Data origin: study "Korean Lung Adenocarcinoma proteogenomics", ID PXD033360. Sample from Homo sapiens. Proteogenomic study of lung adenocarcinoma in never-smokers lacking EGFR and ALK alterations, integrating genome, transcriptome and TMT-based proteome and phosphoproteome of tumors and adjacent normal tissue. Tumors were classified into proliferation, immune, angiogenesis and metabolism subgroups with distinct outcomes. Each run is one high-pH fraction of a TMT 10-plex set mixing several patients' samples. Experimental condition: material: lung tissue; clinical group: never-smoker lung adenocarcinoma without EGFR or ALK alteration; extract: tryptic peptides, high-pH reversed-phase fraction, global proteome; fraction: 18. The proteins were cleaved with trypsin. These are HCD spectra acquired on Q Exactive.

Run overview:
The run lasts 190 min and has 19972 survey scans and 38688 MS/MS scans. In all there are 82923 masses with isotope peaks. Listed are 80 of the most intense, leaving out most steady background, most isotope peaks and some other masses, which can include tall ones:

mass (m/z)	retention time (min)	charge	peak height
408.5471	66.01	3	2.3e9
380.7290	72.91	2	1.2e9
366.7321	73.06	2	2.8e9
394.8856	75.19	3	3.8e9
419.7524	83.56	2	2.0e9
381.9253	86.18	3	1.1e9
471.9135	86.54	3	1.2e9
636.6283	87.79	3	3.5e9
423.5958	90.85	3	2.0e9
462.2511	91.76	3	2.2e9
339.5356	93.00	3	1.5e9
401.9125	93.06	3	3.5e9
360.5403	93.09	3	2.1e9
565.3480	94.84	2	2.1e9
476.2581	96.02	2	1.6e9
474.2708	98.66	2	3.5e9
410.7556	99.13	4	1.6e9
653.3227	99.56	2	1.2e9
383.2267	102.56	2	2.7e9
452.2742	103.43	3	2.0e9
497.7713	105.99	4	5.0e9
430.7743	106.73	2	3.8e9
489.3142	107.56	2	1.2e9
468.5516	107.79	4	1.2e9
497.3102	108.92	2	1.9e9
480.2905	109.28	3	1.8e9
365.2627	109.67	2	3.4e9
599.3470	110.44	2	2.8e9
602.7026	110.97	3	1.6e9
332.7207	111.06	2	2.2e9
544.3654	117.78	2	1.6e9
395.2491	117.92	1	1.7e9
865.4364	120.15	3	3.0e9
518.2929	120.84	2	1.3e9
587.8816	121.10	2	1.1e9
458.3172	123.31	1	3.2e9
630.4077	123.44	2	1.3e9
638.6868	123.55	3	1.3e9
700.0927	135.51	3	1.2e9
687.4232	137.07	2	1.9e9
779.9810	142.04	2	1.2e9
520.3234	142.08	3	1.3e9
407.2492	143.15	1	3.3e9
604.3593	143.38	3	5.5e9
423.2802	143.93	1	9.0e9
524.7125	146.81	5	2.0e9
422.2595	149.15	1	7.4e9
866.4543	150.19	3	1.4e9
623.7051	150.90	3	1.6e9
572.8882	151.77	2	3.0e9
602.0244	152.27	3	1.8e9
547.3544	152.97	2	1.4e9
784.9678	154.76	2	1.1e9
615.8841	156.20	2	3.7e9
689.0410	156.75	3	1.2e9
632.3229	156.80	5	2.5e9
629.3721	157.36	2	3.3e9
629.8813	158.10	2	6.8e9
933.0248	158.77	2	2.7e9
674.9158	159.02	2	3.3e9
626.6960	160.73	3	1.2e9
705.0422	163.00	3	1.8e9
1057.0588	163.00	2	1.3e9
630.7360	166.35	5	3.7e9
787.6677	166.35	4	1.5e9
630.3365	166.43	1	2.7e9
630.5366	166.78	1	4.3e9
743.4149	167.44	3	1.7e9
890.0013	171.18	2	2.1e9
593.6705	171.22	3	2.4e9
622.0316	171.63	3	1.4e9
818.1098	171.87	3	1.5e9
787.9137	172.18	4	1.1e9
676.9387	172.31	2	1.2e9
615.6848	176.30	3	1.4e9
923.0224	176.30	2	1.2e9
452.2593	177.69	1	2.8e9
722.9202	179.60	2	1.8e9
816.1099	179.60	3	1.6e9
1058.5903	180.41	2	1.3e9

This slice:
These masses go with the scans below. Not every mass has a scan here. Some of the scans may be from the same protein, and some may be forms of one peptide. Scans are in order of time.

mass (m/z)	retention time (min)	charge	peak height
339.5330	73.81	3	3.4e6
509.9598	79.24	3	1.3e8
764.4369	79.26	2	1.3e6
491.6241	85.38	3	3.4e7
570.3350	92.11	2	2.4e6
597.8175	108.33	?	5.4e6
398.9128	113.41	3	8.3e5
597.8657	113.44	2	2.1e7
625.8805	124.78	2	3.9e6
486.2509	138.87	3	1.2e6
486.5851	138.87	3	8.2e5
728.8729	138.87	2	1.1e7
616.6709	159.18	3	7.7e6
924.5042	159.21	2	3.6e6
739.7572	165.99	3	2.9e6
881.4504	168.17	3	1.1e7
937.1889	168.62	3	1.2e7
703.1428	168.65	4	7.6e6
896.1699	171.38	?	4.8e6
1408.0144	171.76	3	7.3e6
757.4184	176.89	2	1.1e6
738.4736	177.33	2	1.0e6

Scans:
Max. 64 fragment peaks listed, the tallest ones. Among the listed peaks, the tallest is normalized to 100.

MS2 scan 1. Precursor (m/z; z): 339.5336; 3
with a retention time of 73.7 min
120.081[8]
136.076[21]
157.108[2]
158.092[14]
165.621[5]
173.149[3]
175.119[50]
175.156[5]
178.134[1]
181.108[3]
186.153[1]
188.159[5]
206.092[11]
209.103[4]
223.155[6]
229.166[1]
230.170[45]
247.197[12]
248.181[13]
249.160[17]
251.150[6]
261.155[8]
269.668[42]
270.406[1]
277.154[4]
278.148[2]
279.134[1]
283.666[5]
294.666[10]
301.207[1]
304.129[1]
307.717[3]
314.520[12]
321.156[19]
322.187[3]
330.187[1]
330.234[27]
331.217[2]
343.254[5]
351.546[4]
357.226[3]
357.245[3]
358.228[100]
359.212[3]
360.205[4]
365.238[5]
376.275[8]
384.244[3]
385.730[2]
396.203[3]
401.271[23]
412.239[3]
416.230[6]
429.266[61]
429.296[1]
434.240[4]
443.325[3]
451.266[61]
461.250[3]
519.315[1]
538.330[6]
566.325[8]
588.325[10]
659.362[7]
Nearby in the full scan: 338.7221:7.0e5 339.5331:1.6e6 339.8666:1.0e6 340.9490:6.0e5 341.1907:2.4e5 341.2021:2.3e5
First choice: unknown

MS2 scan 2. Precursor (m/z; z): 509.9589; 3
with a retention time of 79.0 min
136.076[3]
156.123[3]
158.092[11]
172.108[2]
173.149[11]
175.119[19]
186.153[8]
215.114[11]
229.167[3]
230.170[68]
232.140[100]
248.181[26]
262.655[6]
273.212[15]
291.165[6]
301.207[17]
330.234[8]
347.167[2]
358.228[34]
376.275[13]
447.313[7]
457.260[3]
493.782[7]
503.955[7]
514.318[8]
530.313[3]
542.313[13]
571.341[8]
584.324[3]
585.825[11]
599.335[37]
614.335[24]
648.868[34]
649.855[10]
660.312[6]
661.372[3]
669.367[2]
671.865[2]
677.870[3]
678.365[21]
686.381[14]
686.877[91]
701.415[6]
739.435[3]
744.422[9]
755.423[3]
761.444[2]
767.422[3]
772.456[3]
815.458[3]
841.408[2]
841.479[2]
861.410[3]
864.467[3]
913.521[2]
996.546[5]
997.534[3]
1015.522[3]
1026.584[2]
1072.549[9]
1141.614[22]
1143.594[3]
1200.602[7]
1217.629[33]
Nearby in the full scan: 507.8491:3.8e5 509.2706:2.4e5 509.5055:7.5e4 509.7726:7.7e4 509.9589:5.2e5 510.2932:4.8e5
First choice: (+229.16)-AGPSGPAGK(+229.16)DGR (confident)
Assigned peaks: y1-NH3 158.092, y1 175.119, y2-NH3 215.114, cleaved tag 230.170, y2 232.140, a1 273.212, b1 301.207, a2 330.234, y3 347.167, b2 358.228, y8++ 493.782, p-H2O+++ 503.955, a4 514.318, internal GK(+229.16)D 530.313, b4 542.313, a5 571.341, y10++ 585.825, b5 599.335, y11++ 614.335, b10++ 648.868, y5-NH3 744.422, internal PAGK(+229.16)DG 755.423, y5 761.444, b7 767.422, y6-NH3 815.458

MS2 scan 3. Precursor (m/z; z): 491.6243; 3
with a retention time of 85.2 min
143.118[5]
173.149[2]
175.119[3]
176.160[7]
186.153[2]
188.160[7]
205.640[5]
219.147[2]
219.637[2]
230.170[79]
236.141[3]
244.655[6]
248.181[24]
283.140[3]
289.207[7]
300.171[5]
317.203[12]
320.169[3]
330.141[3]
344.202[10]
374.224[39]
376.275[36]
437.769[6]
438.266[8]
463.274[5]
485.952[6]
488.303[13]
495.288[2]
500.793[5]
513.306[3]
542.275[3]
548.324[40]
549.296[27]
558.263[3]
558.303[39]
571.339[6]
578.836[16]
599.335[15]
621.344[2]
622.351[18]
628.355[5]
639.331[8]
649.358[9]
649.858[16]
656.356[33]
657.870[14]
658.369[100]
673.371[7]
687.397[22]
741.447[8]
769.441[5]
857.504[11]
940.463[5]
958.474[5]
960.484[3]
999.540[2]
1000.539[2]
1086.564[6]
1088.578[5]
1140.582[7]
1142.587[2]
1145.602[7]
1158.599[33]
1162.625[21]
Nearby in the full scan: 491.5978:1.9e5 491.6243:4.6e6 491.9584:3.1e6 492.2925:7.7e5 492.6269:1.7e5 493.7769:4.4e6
First choice: (+229.16)-SGPQGIRGDK(+229.16) (confident)
Assigned peaks: cleaved tag 230.170, internal GPQ 283.140, a1 289.207, b1 317.203, y4-NH3++ 344.202, b2 374.224, y1 376.275, y6++ 437.769, b7++ 463.274, p-NH3+++ 485.952, y3 548.324, b9++ 549.296, a4 571.339, y9++ 578.836, b4 599.335, b5-NH3 639.331, b5 656.356, y4-NH3 687.397, a6 741.447, b6 769.441, y6-NH3 857.504

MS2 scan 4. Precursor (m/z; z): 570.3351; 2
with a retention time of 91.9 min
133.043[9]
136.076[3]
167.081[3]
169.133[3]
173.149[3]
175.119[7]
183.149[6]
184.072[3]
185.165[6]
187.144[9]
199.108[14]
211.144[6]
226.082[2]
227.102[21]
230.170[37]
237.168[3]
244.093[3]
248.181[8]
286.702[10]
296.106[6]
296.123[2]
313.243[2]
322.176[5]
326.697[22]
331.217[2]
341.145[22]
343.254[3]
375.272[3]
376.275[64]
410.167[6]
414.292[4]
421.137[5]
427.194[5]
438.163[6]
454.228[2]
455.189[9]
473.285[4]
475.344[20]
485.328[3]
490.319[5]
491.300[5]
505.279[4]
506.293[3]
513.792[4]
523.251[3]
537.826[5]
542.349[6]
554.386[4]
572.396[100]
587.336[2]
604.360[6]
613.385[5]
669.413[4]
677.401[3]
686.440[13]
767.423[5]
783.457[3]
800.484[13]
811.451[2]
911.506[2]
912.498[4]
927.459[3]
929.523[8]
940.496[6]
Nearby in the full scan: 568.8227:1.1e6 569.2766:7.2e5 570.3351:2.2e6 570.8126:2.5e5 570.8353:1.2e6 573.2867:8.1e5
First choice: IPENNPVK(+229.16) (confident)
Assigned peaks: a2 183.149, internal PE-CO 199.108, b2 211.144, internal EN-H2O 226.082, internal PE 227.102, cleaved tag 230.170, internal EN 244.093, b3-H2O 322.176, internal PEN 341.145, y1 376.275, b4 454.228, internal PENN 455.189, y2 475.344, y7-NH3++ 505.279, y7++ 513.792, y3-H2O 554.386, y3 572.396, y4-NH3 669.413, y4 686.440, y5-NH3 783.457, y5 800.484, y6-H2O 911.506, y6-NH3 912.498, y6 929.523

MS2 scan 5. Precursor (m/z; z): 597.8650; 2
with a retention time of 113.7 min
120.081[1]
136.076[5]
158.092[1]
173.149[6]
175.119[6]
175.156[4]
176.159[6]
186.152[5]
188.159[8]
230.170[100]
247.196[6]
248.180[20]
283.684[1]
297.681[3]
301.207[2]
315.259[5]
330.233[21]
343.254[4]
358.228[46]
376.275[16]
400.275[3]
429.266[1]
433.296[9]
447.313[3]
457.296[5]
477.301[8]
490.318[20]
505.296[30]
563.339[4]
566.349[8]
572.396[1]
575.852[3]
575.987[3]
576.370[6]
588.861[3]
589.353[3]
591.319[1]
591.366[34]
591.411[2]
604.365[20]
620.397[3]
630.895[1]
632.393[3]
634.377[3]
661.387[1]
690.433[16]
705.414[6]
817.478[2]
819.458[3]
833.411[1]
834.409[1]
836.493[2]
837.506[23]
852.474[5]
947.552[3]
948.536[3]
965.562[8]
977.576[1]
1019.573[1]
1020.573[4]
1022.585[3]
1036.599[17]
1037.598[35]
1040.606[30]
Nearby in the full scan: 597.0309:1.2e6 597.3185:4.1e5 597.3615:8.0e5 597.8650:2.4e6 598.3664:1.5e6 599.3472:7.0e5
First choice: (+229.16)-QFVTGGK(+229.16) (confident)
Assigned peaks: imm F 120.081, cleaved tag 230.170, a1 330.233, b1 358.228, y1 376.275, y2 433.296, a2 477.301, y3 490.318, b2 505.296, a3 576.370, p-H2O++ 588.861, p-NH3++ 589.353, y4 591.366, b3 604.365, y5 690.433, b4 705.414, b6 819.458, y6 837.506

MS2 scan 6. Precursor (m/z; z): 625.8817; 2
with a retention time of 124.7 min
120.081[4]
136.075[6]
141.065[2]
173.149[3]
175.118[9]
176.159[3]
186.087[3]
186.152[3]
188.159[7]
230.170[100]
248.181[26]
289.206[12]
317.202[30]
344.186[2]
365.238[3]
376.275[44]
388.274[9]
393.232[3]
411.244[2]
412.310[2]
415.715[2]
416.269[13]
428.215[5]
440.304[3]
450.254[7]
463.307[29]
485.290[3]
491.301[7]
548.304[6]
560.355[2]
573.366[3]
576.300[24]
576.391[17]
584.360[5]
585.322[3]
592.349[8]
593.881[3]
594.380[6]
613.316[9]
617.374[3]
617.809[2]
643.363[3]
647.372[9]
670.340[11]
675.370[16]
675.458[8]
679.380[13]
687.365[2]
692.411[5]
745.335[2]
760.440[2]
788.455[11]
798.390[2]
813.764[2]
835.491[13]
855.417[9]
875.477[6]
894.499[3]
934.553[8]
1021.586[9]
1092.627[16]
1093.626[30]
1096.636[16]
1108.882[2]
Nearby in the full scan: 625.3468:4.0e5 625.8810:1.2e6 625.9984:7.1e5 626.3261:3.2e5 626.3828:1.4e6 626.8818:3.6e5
First choice: (+229.16)-SVC(+57.02)VLSK(+229.16) (confident)
Assigned peaks: cleaved tag 230.170, a1 289.206, b1 317.202, y1 376.275, a2 388.274, b2 416.269, y2 463.307, a3 548.304, b3 576.300, y3 576.391, a4 647.372, b4 675.370, y4 675.458, b5 788.455, y5 835.491, b6 875.477, y6 934.553

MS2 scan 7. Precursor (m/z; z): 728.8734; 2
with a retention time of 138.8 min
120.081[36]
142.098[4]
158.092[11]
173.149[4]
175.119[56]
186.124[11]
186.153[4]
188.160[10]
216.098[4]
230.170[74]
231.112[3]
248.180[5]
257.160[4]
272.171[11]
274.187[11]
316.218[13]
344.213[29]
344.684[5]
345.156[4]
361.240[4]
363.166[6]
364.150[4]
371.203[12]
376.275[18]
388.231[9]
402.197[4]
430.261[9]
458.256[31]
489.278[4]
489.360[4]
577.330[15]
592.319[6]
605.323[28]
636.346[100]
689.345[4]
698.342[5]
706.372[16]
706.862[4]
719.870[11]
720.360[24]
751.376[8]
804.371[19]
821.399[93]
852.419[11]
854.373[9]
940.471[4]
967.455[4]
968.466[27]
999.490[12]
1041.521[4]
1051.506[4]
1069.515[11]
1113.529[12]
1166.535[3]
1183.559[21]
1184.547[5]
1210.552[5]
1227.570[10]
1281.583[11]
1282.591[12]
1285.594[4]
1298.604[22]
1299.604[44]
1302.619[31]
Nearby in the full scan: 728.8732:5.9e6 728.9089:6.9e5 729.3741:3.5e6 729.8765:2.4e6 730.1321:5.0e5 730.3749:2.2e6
First choice: (+229.16)-NNFTDFTNVR (confident)
Assigned peaks: imm F 120.081, y1-NH3 158.092, y1 175.119, internal TN 216.098, cleaved tag 230.170, y2-NH3 257.160, y2 274.187, a1 316.218, b1 344.213, internal NFT-H2O 345.156, internal NFT 363.166, internal FTD 364.150, y3-NH3 371.203, y3 388.231, a2 430.261, b2 458.256, y4 489.278, a3 577.330, b3 605.323, y5 636.346, b4-NH3 689.345, b4 706.372, p-H2O++ 719.870, p-NH3++ 720.360, y6 751.376, b5-NH3 804.371, b5 821.399, y7 852.419, a6 940.471, b6 968.466, y8 999.490, a7 1041.521, b7-H2O 1051.506, b7 1069.515, y9 1113.529, b8-NH3 1166.535, b8 1183.559

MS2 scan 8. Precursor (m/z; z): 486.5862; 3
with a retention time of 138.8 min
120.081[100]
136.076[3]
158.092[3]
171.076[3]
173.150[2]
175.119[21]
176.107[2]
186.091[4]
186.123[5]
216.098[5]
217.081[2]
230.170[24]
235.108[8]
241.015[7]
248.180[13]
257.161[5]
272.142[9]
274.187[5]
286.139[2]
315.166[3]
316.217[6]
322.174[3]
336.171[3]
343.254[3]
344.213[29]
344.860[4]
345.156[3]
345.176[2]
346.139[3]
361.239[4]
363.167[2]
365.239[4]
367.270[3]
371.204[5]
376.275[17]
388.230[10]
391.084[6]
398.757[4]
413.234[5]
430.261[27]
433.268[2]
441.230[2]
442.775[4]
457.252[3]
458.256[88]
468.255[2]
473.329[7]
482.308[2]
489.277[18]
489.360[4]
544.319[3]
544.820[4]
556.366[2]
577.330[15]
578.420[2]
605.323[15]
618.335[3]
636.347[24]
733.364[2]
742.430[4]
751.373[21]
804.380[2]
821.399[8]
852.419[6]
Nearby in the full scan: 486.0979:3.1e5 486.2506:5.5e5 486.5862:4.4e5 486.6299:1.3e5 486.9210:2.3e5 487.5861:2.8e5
First choice: (+229.16)-NNFTDFTNVR as its M+1 isotope (confident)
Assigned peaks: imm F 120.081, y1-NH3 158.092, y1 175.119, internal TN 216.098, internal TD 217.081, cleaved tag 230.170, y2-NH3 257.161, y2 274.187, internal TNV 315.166, a1 316.217, b1 344.213, internal NFT-H2O 345.156, internal NFT 363.167, y3-NH3 371.204, y3 388.230, a2 430.261, b2-NH3 441.230, b2 458.256, y4 489.277, a3 577.330, b3 605.323, y5-H2O 618.335, y5 636.347, y6-H2O 733.364, y6 751.373, b5-NH3 804.380, b5 821.399, y7 852.419

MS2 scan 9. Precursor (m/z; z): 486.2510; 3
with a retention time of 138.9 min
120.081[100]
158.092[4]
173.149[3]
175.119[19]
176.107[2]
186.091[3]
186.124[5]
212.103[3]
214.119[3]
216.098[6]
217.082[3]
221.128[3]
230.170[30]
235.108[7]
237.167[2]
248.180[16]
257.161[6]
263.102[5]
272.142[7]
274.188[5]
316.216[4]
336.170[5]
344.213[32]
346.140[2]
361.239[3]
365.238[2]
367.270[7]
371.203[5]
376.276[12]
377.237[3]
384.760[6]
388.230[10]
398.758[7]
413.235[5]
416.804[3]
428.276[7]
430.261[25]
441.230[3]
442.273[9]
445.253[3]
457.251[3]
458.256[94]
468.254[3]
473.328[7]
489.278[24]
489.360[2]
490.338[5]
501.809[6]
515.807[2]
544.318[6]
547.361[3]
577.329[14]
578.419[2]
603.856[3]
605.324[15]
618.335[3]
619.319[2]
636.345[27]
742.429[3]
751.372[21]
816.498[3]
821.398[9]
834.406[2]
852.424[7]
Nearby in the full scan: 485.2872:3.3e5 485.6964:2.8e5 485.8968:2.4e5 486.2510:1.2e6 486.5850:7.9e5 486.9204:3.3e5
Same neutral mass as scan 7, at another charge and at about the same time. Recurring here: scan 7's b5, y1, y2, y3, y4, y5, y6 and y7.
First choice: (+229.16)-NNFTDFTNVR (confident)
Assigned peaks: imm F 120.081, y1-NH3 158.092, y1 175.119, internal NV-CO 186.124, internal NV 214.119, internal TN 216.098, internal TD 217.082, cleaved tag 230.170, internal DF-CO 235.108, y2-NH3 257.161, internal DF 263.102, y2 274.188, a1 316.216, b1 344.213, y3-NH3 371.203, y3 388.230, a2 430.261, b2-NH3 441.230, b2 458.256, y4 489.278, a3 577.329, b3 605.324, y5-H2O 618.335, y5-NH3 619.319, y5 636.345, y6 751.372, b5 821.398, y7-H2O 834.406, y7 852.424

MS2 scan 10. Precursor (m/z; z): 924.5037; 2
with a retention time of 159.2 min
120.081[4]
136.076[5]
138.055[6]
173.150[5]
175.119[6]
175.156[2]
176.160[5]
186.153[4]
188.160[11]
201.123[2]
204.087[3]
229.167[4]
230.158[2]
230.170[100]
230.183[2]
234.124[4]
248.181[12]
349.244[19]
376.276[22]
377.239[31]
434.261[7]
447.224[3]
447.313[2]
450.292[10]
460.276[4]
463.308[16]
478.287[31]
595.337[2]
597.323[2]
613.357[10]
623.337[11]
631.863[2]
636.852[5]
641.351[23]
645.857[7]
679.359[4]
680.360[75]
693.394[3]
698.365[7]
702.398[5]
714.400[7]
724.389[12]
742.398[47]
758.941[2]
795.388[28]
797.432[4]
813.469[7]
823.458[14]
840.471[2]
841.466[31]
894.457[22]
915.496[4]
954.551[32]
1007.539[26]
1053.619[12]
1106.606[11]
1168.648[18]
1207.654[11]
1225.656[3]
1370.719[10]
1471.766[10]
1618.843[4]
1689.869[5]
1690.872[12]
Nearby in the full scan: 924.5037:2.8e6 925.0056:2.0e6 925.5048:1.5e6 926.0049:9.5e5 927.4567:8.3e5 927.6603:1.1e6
First choice: (+229.16)-FTYTVLVDGC(+57.02)SK(+229.16) (confident)
Assigned peaks: imm F 120.081, imm Y 136.076, internal TV 201.123, cleaved tag 230.170, a1 349.244, y1 376.276, b1 377.239, a2 450.292, b2-H2O 460.276, y2 463.308, b2 478.287, a3 613.357, y3 623.337, b3 641.351, y4 680.360, a4 714.400, b4-H2O 724.389, b4 742.398, y5 795.388, a5 813.469, b5-H2O 823.458, b5 841.466, y6 894.457, p-H2O++ 915.496, b6 954.551, y7 1007.539, b7 1053.619, y8 1106.606, b8 1168.648, y9 1207.654, y10 1370.719, y11 1471.766

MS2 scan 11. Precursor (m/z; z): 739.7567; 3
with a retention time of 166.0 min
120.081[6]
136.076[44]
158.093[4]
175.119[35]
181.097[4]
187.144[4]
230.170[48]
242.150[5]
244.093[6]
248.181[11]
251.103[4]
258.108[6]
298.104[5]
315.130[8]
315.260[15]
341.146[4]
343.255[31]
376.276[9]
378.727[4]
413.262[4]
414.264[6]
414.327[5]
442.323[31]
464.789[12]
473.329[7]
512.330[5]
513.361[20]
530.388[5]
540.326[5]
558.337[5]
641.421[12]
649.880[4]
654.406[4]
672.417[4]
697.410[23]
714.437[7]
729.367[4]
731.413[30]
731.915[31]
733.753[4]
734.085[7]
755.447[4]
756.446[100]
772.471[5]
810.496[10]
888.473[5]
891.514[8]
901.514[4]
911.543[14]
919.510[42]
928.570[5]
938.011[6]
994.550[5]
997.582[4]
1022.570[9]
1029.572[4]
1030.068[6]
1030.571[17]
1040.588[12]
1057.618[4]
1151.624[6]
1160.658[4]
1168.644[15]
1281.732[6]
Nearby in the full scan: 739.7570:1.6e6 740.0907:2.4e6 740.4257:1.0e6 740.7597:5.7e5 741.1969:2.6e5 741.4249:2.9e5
First choice: (+229.16)-LVAQDYLQETLGQVVRR (confident)
Assigned peaks: imm Y 136.076, y1-NH3 158.093, y1 175.119, cleaved tag 230.170, internal LQ 242.150, internal QD 244.093, internal QE 258.108, internal AQD 315.130, a1 315.260, b1 343.255, y3-NH3 413.262, y7++ 414.264, a2 414.327, b2 442.323, y8++ 464.789, y4-NH3 512.330, b3 513.361, b4 641.421, y11++ 649.880, y6-NH3 697.410, y6 714.437, y12++ 731.413, y12++ iso1 731.915, p-H2O+++ 733.753, p-NH3+++ 734.085, b5 756.446, y7-NH3 810.496, y15++ 888.473, a6 891.514, y8-NH3 911.543, b6 919.510, y8 928.570, y16++ 938.011, y9-NH3 1040.588, y9 1057.618, b8 1160.658, y10-NH3 1168.644, y11-NH3 1281.732

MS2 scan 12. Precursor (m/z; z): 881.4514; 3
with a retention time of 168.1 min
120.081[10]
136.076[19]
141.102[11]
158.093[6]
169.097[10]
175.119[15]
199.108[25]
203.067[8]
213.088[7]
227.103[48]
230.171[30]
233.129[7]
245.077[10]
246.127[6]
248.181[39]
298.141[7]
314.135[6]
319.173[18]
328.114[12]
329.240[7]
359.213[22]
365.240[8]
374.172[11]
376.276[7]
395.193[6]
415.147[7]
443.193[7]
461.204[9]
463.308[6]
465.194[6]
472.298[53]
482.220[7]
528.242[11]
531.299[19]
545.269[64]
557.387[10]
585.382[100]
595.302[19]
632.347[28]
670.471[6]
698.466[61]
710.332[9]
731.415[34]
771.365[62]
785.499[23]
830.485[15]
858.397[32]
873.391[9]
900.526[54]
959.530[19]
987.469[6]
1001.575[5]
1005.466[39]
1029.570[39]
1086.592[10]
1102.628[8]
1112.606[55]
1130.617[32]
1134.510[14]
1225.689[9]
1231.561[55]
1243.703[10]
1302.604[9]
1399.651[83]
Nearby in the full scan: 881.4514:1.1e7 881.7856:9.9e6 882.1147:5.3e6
First choice: (+229.16)-ELILSDETLPAPEFSPEPESGR (confident)
Assigned peaks: imm F 120.081, internal PA-CO 141.102, y1-NH3 158.093, internal PA 169.097, y1 175.119, internal PE-CO 199.108, internal SD 203.067, internal PE 227.103, cleaved tag 230.171, internal DE 245.077, internal APE 298.141, internal SPE 314.135, y3 319.173, b1 359.213, internal PEF 374.172, internal PAPE 395.193, internal PEFS 461.204, b2 472.298, y5-NH3 528.242, y5 545.269, a3 557.387, b3 585.382, a4 670.471, b4 698.466, y7 771.365, b5 785.499, y8 858.397, b6 900.526, a7 1001.575, y9 1005.466, b7 1029.570, a8 1102.628, b8-H2O 1112.606, b8 1130.617, y10 1134.510, b9-H2O 1225.689, y11 1231.561, b9 1243.703, y12 1302.604, y13 1399.651

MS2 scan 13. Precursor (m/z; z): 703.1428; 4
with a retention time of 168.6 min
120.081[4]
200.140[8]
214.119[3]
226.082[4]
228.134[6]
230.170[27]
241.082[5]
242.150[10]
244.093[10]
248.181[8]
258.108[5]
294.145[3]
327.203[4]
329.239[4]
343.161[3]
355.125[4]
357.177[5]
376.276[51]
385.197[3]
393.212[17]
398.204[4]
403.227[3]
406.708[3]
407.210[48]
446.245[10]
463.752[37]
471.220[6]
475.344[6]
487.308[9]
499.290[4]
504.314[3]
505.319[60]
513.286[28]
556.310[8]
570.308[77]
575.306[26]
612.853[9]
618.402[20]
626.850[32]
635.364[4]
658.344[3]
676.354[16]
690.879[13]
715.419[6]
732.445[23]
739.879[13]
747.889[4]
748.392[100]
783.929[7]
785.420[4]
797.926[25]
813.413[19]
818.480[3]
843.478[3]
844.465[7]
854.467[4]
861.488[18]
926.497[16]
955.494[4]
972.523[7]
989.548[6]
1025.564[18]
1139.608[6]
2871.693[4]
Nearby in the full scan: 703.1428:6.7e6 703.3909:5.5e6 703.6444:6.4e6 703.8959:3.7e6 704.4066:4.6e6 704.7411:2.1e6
First choice: (+229.16)-VMDTHLVNIQDVILQENLEK(+229.16) (confident)
Assigned peaks: internal NI-CO 200.140, internal VN 214.119, internal NI 228.134, cleaved tag 230.170, internal IQ 242.150, internal QD 244.093, internal QE 258.108, internal LVN 327.203, b1 329.239, internal QDV 343.161, internal IQD 357.177, y1 376.276, b5-H2O++ 398.204, b5++ 407.210, b6++ 463.752, internal NIQD 471.220, y2-H2O 487.308, y2 505.319, b7++ 513.286, b8++ 570.308, b3 575.306, y3 618.402, b9++ 626.850, b4-H2O 658.344, b4 676.354, b10++ 690.879, y4 732.445, b11-NH3++ 739.879, b11++ 748.392, a5 785.420, b12++ 797.926, b5 813.413, y5-H2O 843.478, y5-NH3 844.465, b13++ 854.467, y5 861.488, b6 926.497, y6-NH3 972.523, y6 989.548, b7 1025.564, b8 1139.608

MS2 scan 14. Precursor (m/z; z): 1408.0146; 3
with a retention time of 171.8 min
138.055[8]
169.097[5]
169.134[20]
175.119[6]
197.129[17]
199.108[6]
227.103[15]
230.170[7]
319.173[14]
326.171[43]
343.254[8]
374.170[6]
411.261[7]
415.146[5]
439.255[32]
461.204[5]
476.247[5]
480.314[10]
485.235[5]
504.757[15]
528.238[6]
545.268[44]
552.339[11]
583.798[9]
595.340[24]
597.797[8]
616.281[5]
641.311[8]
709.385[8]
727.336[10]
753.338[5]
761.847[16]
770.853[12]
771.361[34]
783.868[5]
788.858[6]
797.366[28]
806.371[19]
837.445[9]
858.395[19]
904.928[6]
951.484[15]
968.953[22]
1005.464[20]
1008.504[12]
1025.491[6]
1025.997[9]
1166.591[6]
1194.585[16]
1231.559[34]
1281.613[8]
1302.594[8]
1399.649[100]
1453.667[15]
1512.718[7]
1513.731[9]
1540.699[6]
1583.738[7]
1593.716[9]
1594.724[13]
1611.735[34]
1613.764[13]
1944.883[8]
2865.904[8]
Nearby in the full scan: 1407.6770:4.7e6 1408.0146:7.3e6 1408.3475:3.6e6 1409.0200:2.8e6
First choice: (+229.16)-LHDNQNGWSGDSAPVELILSDETLPAPEFSPEPESGR as its M+2 isotope (confident)
Assigned peaks: internal AP 169.097, internal PV-CO 169.134, y1 175.119, internal PV 197.129, internal PE-CO 199.108, internal PE 227.103, cleaved tag 230.170, y3 319.173, internal PVE 326.171, b1 343.254, internal PEF 374.170, internal PVEL 439.255, internal PEFS 461.204, b6++ 476.247, b2 480.314, b7++ 504.757, y5-NH3 528.238, y5 545.268, internal PVELI 552.339, b3 595.340, b8++ 597.797, y11++ 616.281, b9++ 641.311, b4 709.385, b11++ 727.336, b12-H2O++ 761.847, b12++ 770.853, y7 771.361, b13-H2O++ 797.366, b13++ 806.371, b5 837.445, y8 858.395, b6 951.484, b16++ 968.953, y9 1005.464, b7 1008.504, b17++ 1025.491, b17++ iso1 1025.997, a8 1166.591, b8 1194.585, y11 1231.559, b9 1281.613, y12 1302.594, y13 1399.649, b11 1453.667, y29++ 1513.731, b12 1540.699, a13 1583.738, b13-H2O 1593.716, b13-H2O iso1 1594.724, b13 1611.735, y18 1944.883

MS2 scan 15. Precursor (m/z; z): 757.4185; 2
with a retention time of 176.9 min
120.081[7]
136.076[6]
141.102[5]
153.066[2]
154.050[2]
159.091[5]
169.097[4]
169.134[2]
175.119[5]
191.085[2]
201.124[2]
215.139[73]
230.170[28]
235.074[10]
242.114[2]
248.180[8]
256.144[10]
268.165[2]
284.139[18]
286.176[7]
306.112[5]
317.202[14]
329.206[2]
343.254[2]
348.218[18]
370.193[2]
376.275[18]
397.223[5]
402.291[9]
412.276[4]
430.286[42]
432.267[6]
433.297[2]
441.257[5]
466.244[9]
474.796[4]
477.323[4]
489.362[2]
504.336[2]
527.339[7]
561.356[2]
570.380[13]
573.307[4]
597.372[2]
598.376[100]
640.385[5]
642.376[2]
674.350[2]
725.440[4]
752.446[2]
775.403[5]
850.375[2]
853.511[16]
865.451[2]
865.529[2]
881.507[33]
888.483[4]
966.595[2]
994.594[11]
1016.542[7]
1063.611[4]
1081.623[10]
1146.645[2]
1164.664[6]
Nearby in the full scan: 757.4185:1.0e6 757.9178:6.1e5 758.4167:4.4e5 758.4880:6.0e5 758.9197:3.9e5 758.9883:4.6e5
First choice: (+229.16)-SLPAPWLSM(+15.99)APV (confident)
Assigned peaks: internal PA-CO 141.102, imm W 159.091, internal PA 169.097, internal LS 201.124, y2 215.139, cleaved tag 230.170, internal SM(+15.99) 235.074, internal PW-CO 256.144, y3-H2O 268.165, internal PW 284.139, y3 286.176, internal SM(+15.99)A 306.112, b1 317.202, internal PWL 397.223, a2 402.291, b2-H2O 412.276, b2 430.286, b3 527.339, a4 570.380, b4 598.376, a6 853.511, b6 881.507, a7 966.595, b7 994.594, b8-H2O 1063.611, b8 1081.623, b9-CH4SO 1164.664

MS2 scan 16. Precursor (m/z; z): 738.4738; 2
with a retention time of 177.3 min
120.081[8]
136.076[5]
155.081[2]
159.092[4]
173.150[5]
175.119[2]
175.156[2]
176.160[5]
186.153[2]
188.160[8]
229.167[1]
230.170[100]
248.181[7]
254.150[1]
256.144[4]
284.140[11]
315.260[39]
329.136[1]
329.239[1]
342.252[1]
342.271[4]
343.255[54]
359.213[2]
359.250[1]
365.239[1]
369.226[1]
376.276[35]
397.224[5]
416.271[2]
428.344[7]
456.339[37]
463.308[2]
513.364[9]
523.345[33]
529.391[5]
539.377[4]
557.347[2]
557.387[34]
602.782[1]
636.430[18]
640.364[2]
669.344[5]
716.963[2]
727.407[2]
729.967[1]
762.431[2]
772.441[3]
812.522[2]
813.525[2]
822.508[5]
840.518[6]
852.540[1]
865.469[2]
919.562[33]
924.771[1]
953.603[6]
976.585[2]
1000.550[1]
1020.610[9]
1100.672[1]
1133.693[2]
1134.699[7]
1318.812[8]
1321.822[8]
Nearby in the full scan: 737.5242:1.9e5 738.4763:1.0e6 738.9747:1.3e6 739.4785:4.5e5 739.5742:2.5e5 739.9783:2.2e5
First choice: (+229.16)-ILTPWLFK(+229.16) (confident)
Assigned peaks: imm F 120.081, imm W 159.092, cleaved tag 230.170, internal PW-CO 256.144, internal PW 284.140, a1 315.260, b1 343.255, y1-NH3 359.250, y1 376.276, internal PWL 397.224, a2 428.344, b2 456.339, y2 523.345, a3 529.391, b3-H2O 539.377, b3 557.387, y3 636.430, p-NH3++ 729.967, a5 812.522, y4 822.508, b5 840.518, y5 919.562, b6 953.603, y6 1020.610, b7 1100.672, y7 1133.693

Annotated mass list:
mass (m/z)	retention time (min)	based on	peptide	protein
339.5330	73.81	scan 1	unlabelled	-
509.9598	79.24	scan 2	(+229.16)-AGPSGPAGK(+229.16)DGR	COL1A2
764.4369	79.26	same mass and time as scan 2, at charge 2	(+229.16)-AGPSGPAGK(+229.16)DGR	COL1A2
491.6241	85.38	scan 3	(+229.16)-SGPQGIRGDK(+229.16)	COL1A2
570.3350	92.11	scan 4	IPENNPVK(+229.16)	F11R
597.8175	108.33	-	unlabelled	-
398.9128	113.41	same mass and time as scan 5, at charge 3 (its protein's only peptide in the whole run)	(+229.16)-QFVTGGK(+229.16)	VPS41 (rests on one peptide)
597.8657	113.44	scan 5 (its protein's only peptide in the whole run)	(+229.16)-QFVTGGK(+229.16)	VPS41 (rests on one peptide)
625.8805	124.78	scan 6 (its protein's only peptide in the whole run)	(+229.16)-SVC(+57.02)VLSK(+229.16)	AVL9 (rests on one peptide)
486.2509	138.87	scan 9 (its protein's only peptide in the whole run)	(+229.16)-NNFTDFTNVR	HINT3 (rests on one peptide)
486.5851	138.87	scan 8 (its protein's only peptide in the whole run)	(+229.16)-NNFTDFTNVR as its M+1 isotope	HINT3 (rests on one peptide)
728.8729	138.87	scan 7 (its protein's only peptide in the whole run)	(+229.16)-NNFTDFTNVR	HINT3 (rests on one peptide)
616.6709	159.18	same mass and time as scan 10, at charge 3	(+229.16)-FTYTVLVDGC(+57.02)SK(+229.16)	COL1A2
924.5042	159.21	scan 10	(+229.16)-FTYTVLVDGC(+57.02)SK(+229.16)	COL1A2
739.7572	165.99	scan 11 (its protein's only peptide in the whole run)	(+229.16)-LVAQDYLQETLGQVVRR	RASAL3 (rests on one peptide)
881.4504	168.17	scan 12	(+229.16)-ELILSDETLPAPEFSPEPESGR	A1BG
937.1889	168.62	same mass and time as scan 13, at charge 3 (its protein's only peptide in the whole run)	(+229.16)-VMDTHLVNIQDVILQENLEK(+229.16)	TBC1D5 (rests on one peptide)
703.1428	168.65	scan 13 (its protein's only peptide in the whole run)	(+229.16)-VMDTHLVNIQDVILQENLEK(+229.16)	TBC1D5 (rests on one peptide)
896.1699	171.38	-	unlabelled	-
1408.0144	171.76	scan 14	(+229.16)-LHDNQNGWSGDSAPVELILSDETLPAPEFSPEPESGR as its M+2 isotope	A1BG
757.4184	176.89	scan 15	(+229.16)-SLPAPWLSM(+15.99)APV	A1BG
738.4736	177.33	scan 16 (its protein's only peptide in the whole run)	(+229.16)-ILTPWLFK(+229.16)	RALGAPA1 (rests on one peptide)

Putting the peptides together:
- Scans 2, 3 and 10: 3 peptides of Collagen alpha-2(I) chain (COL1A2, P08123). These scans cover residues 999-1008, 1056-1067 and 1308-1319 of its 1366 residues.
- Scans 12, 14 and 15: 3 peptides of Alpha-1B-glycoprotein (A1BG, P04217). These scans cover residues 115-126 and 283-319 of its 495 residues.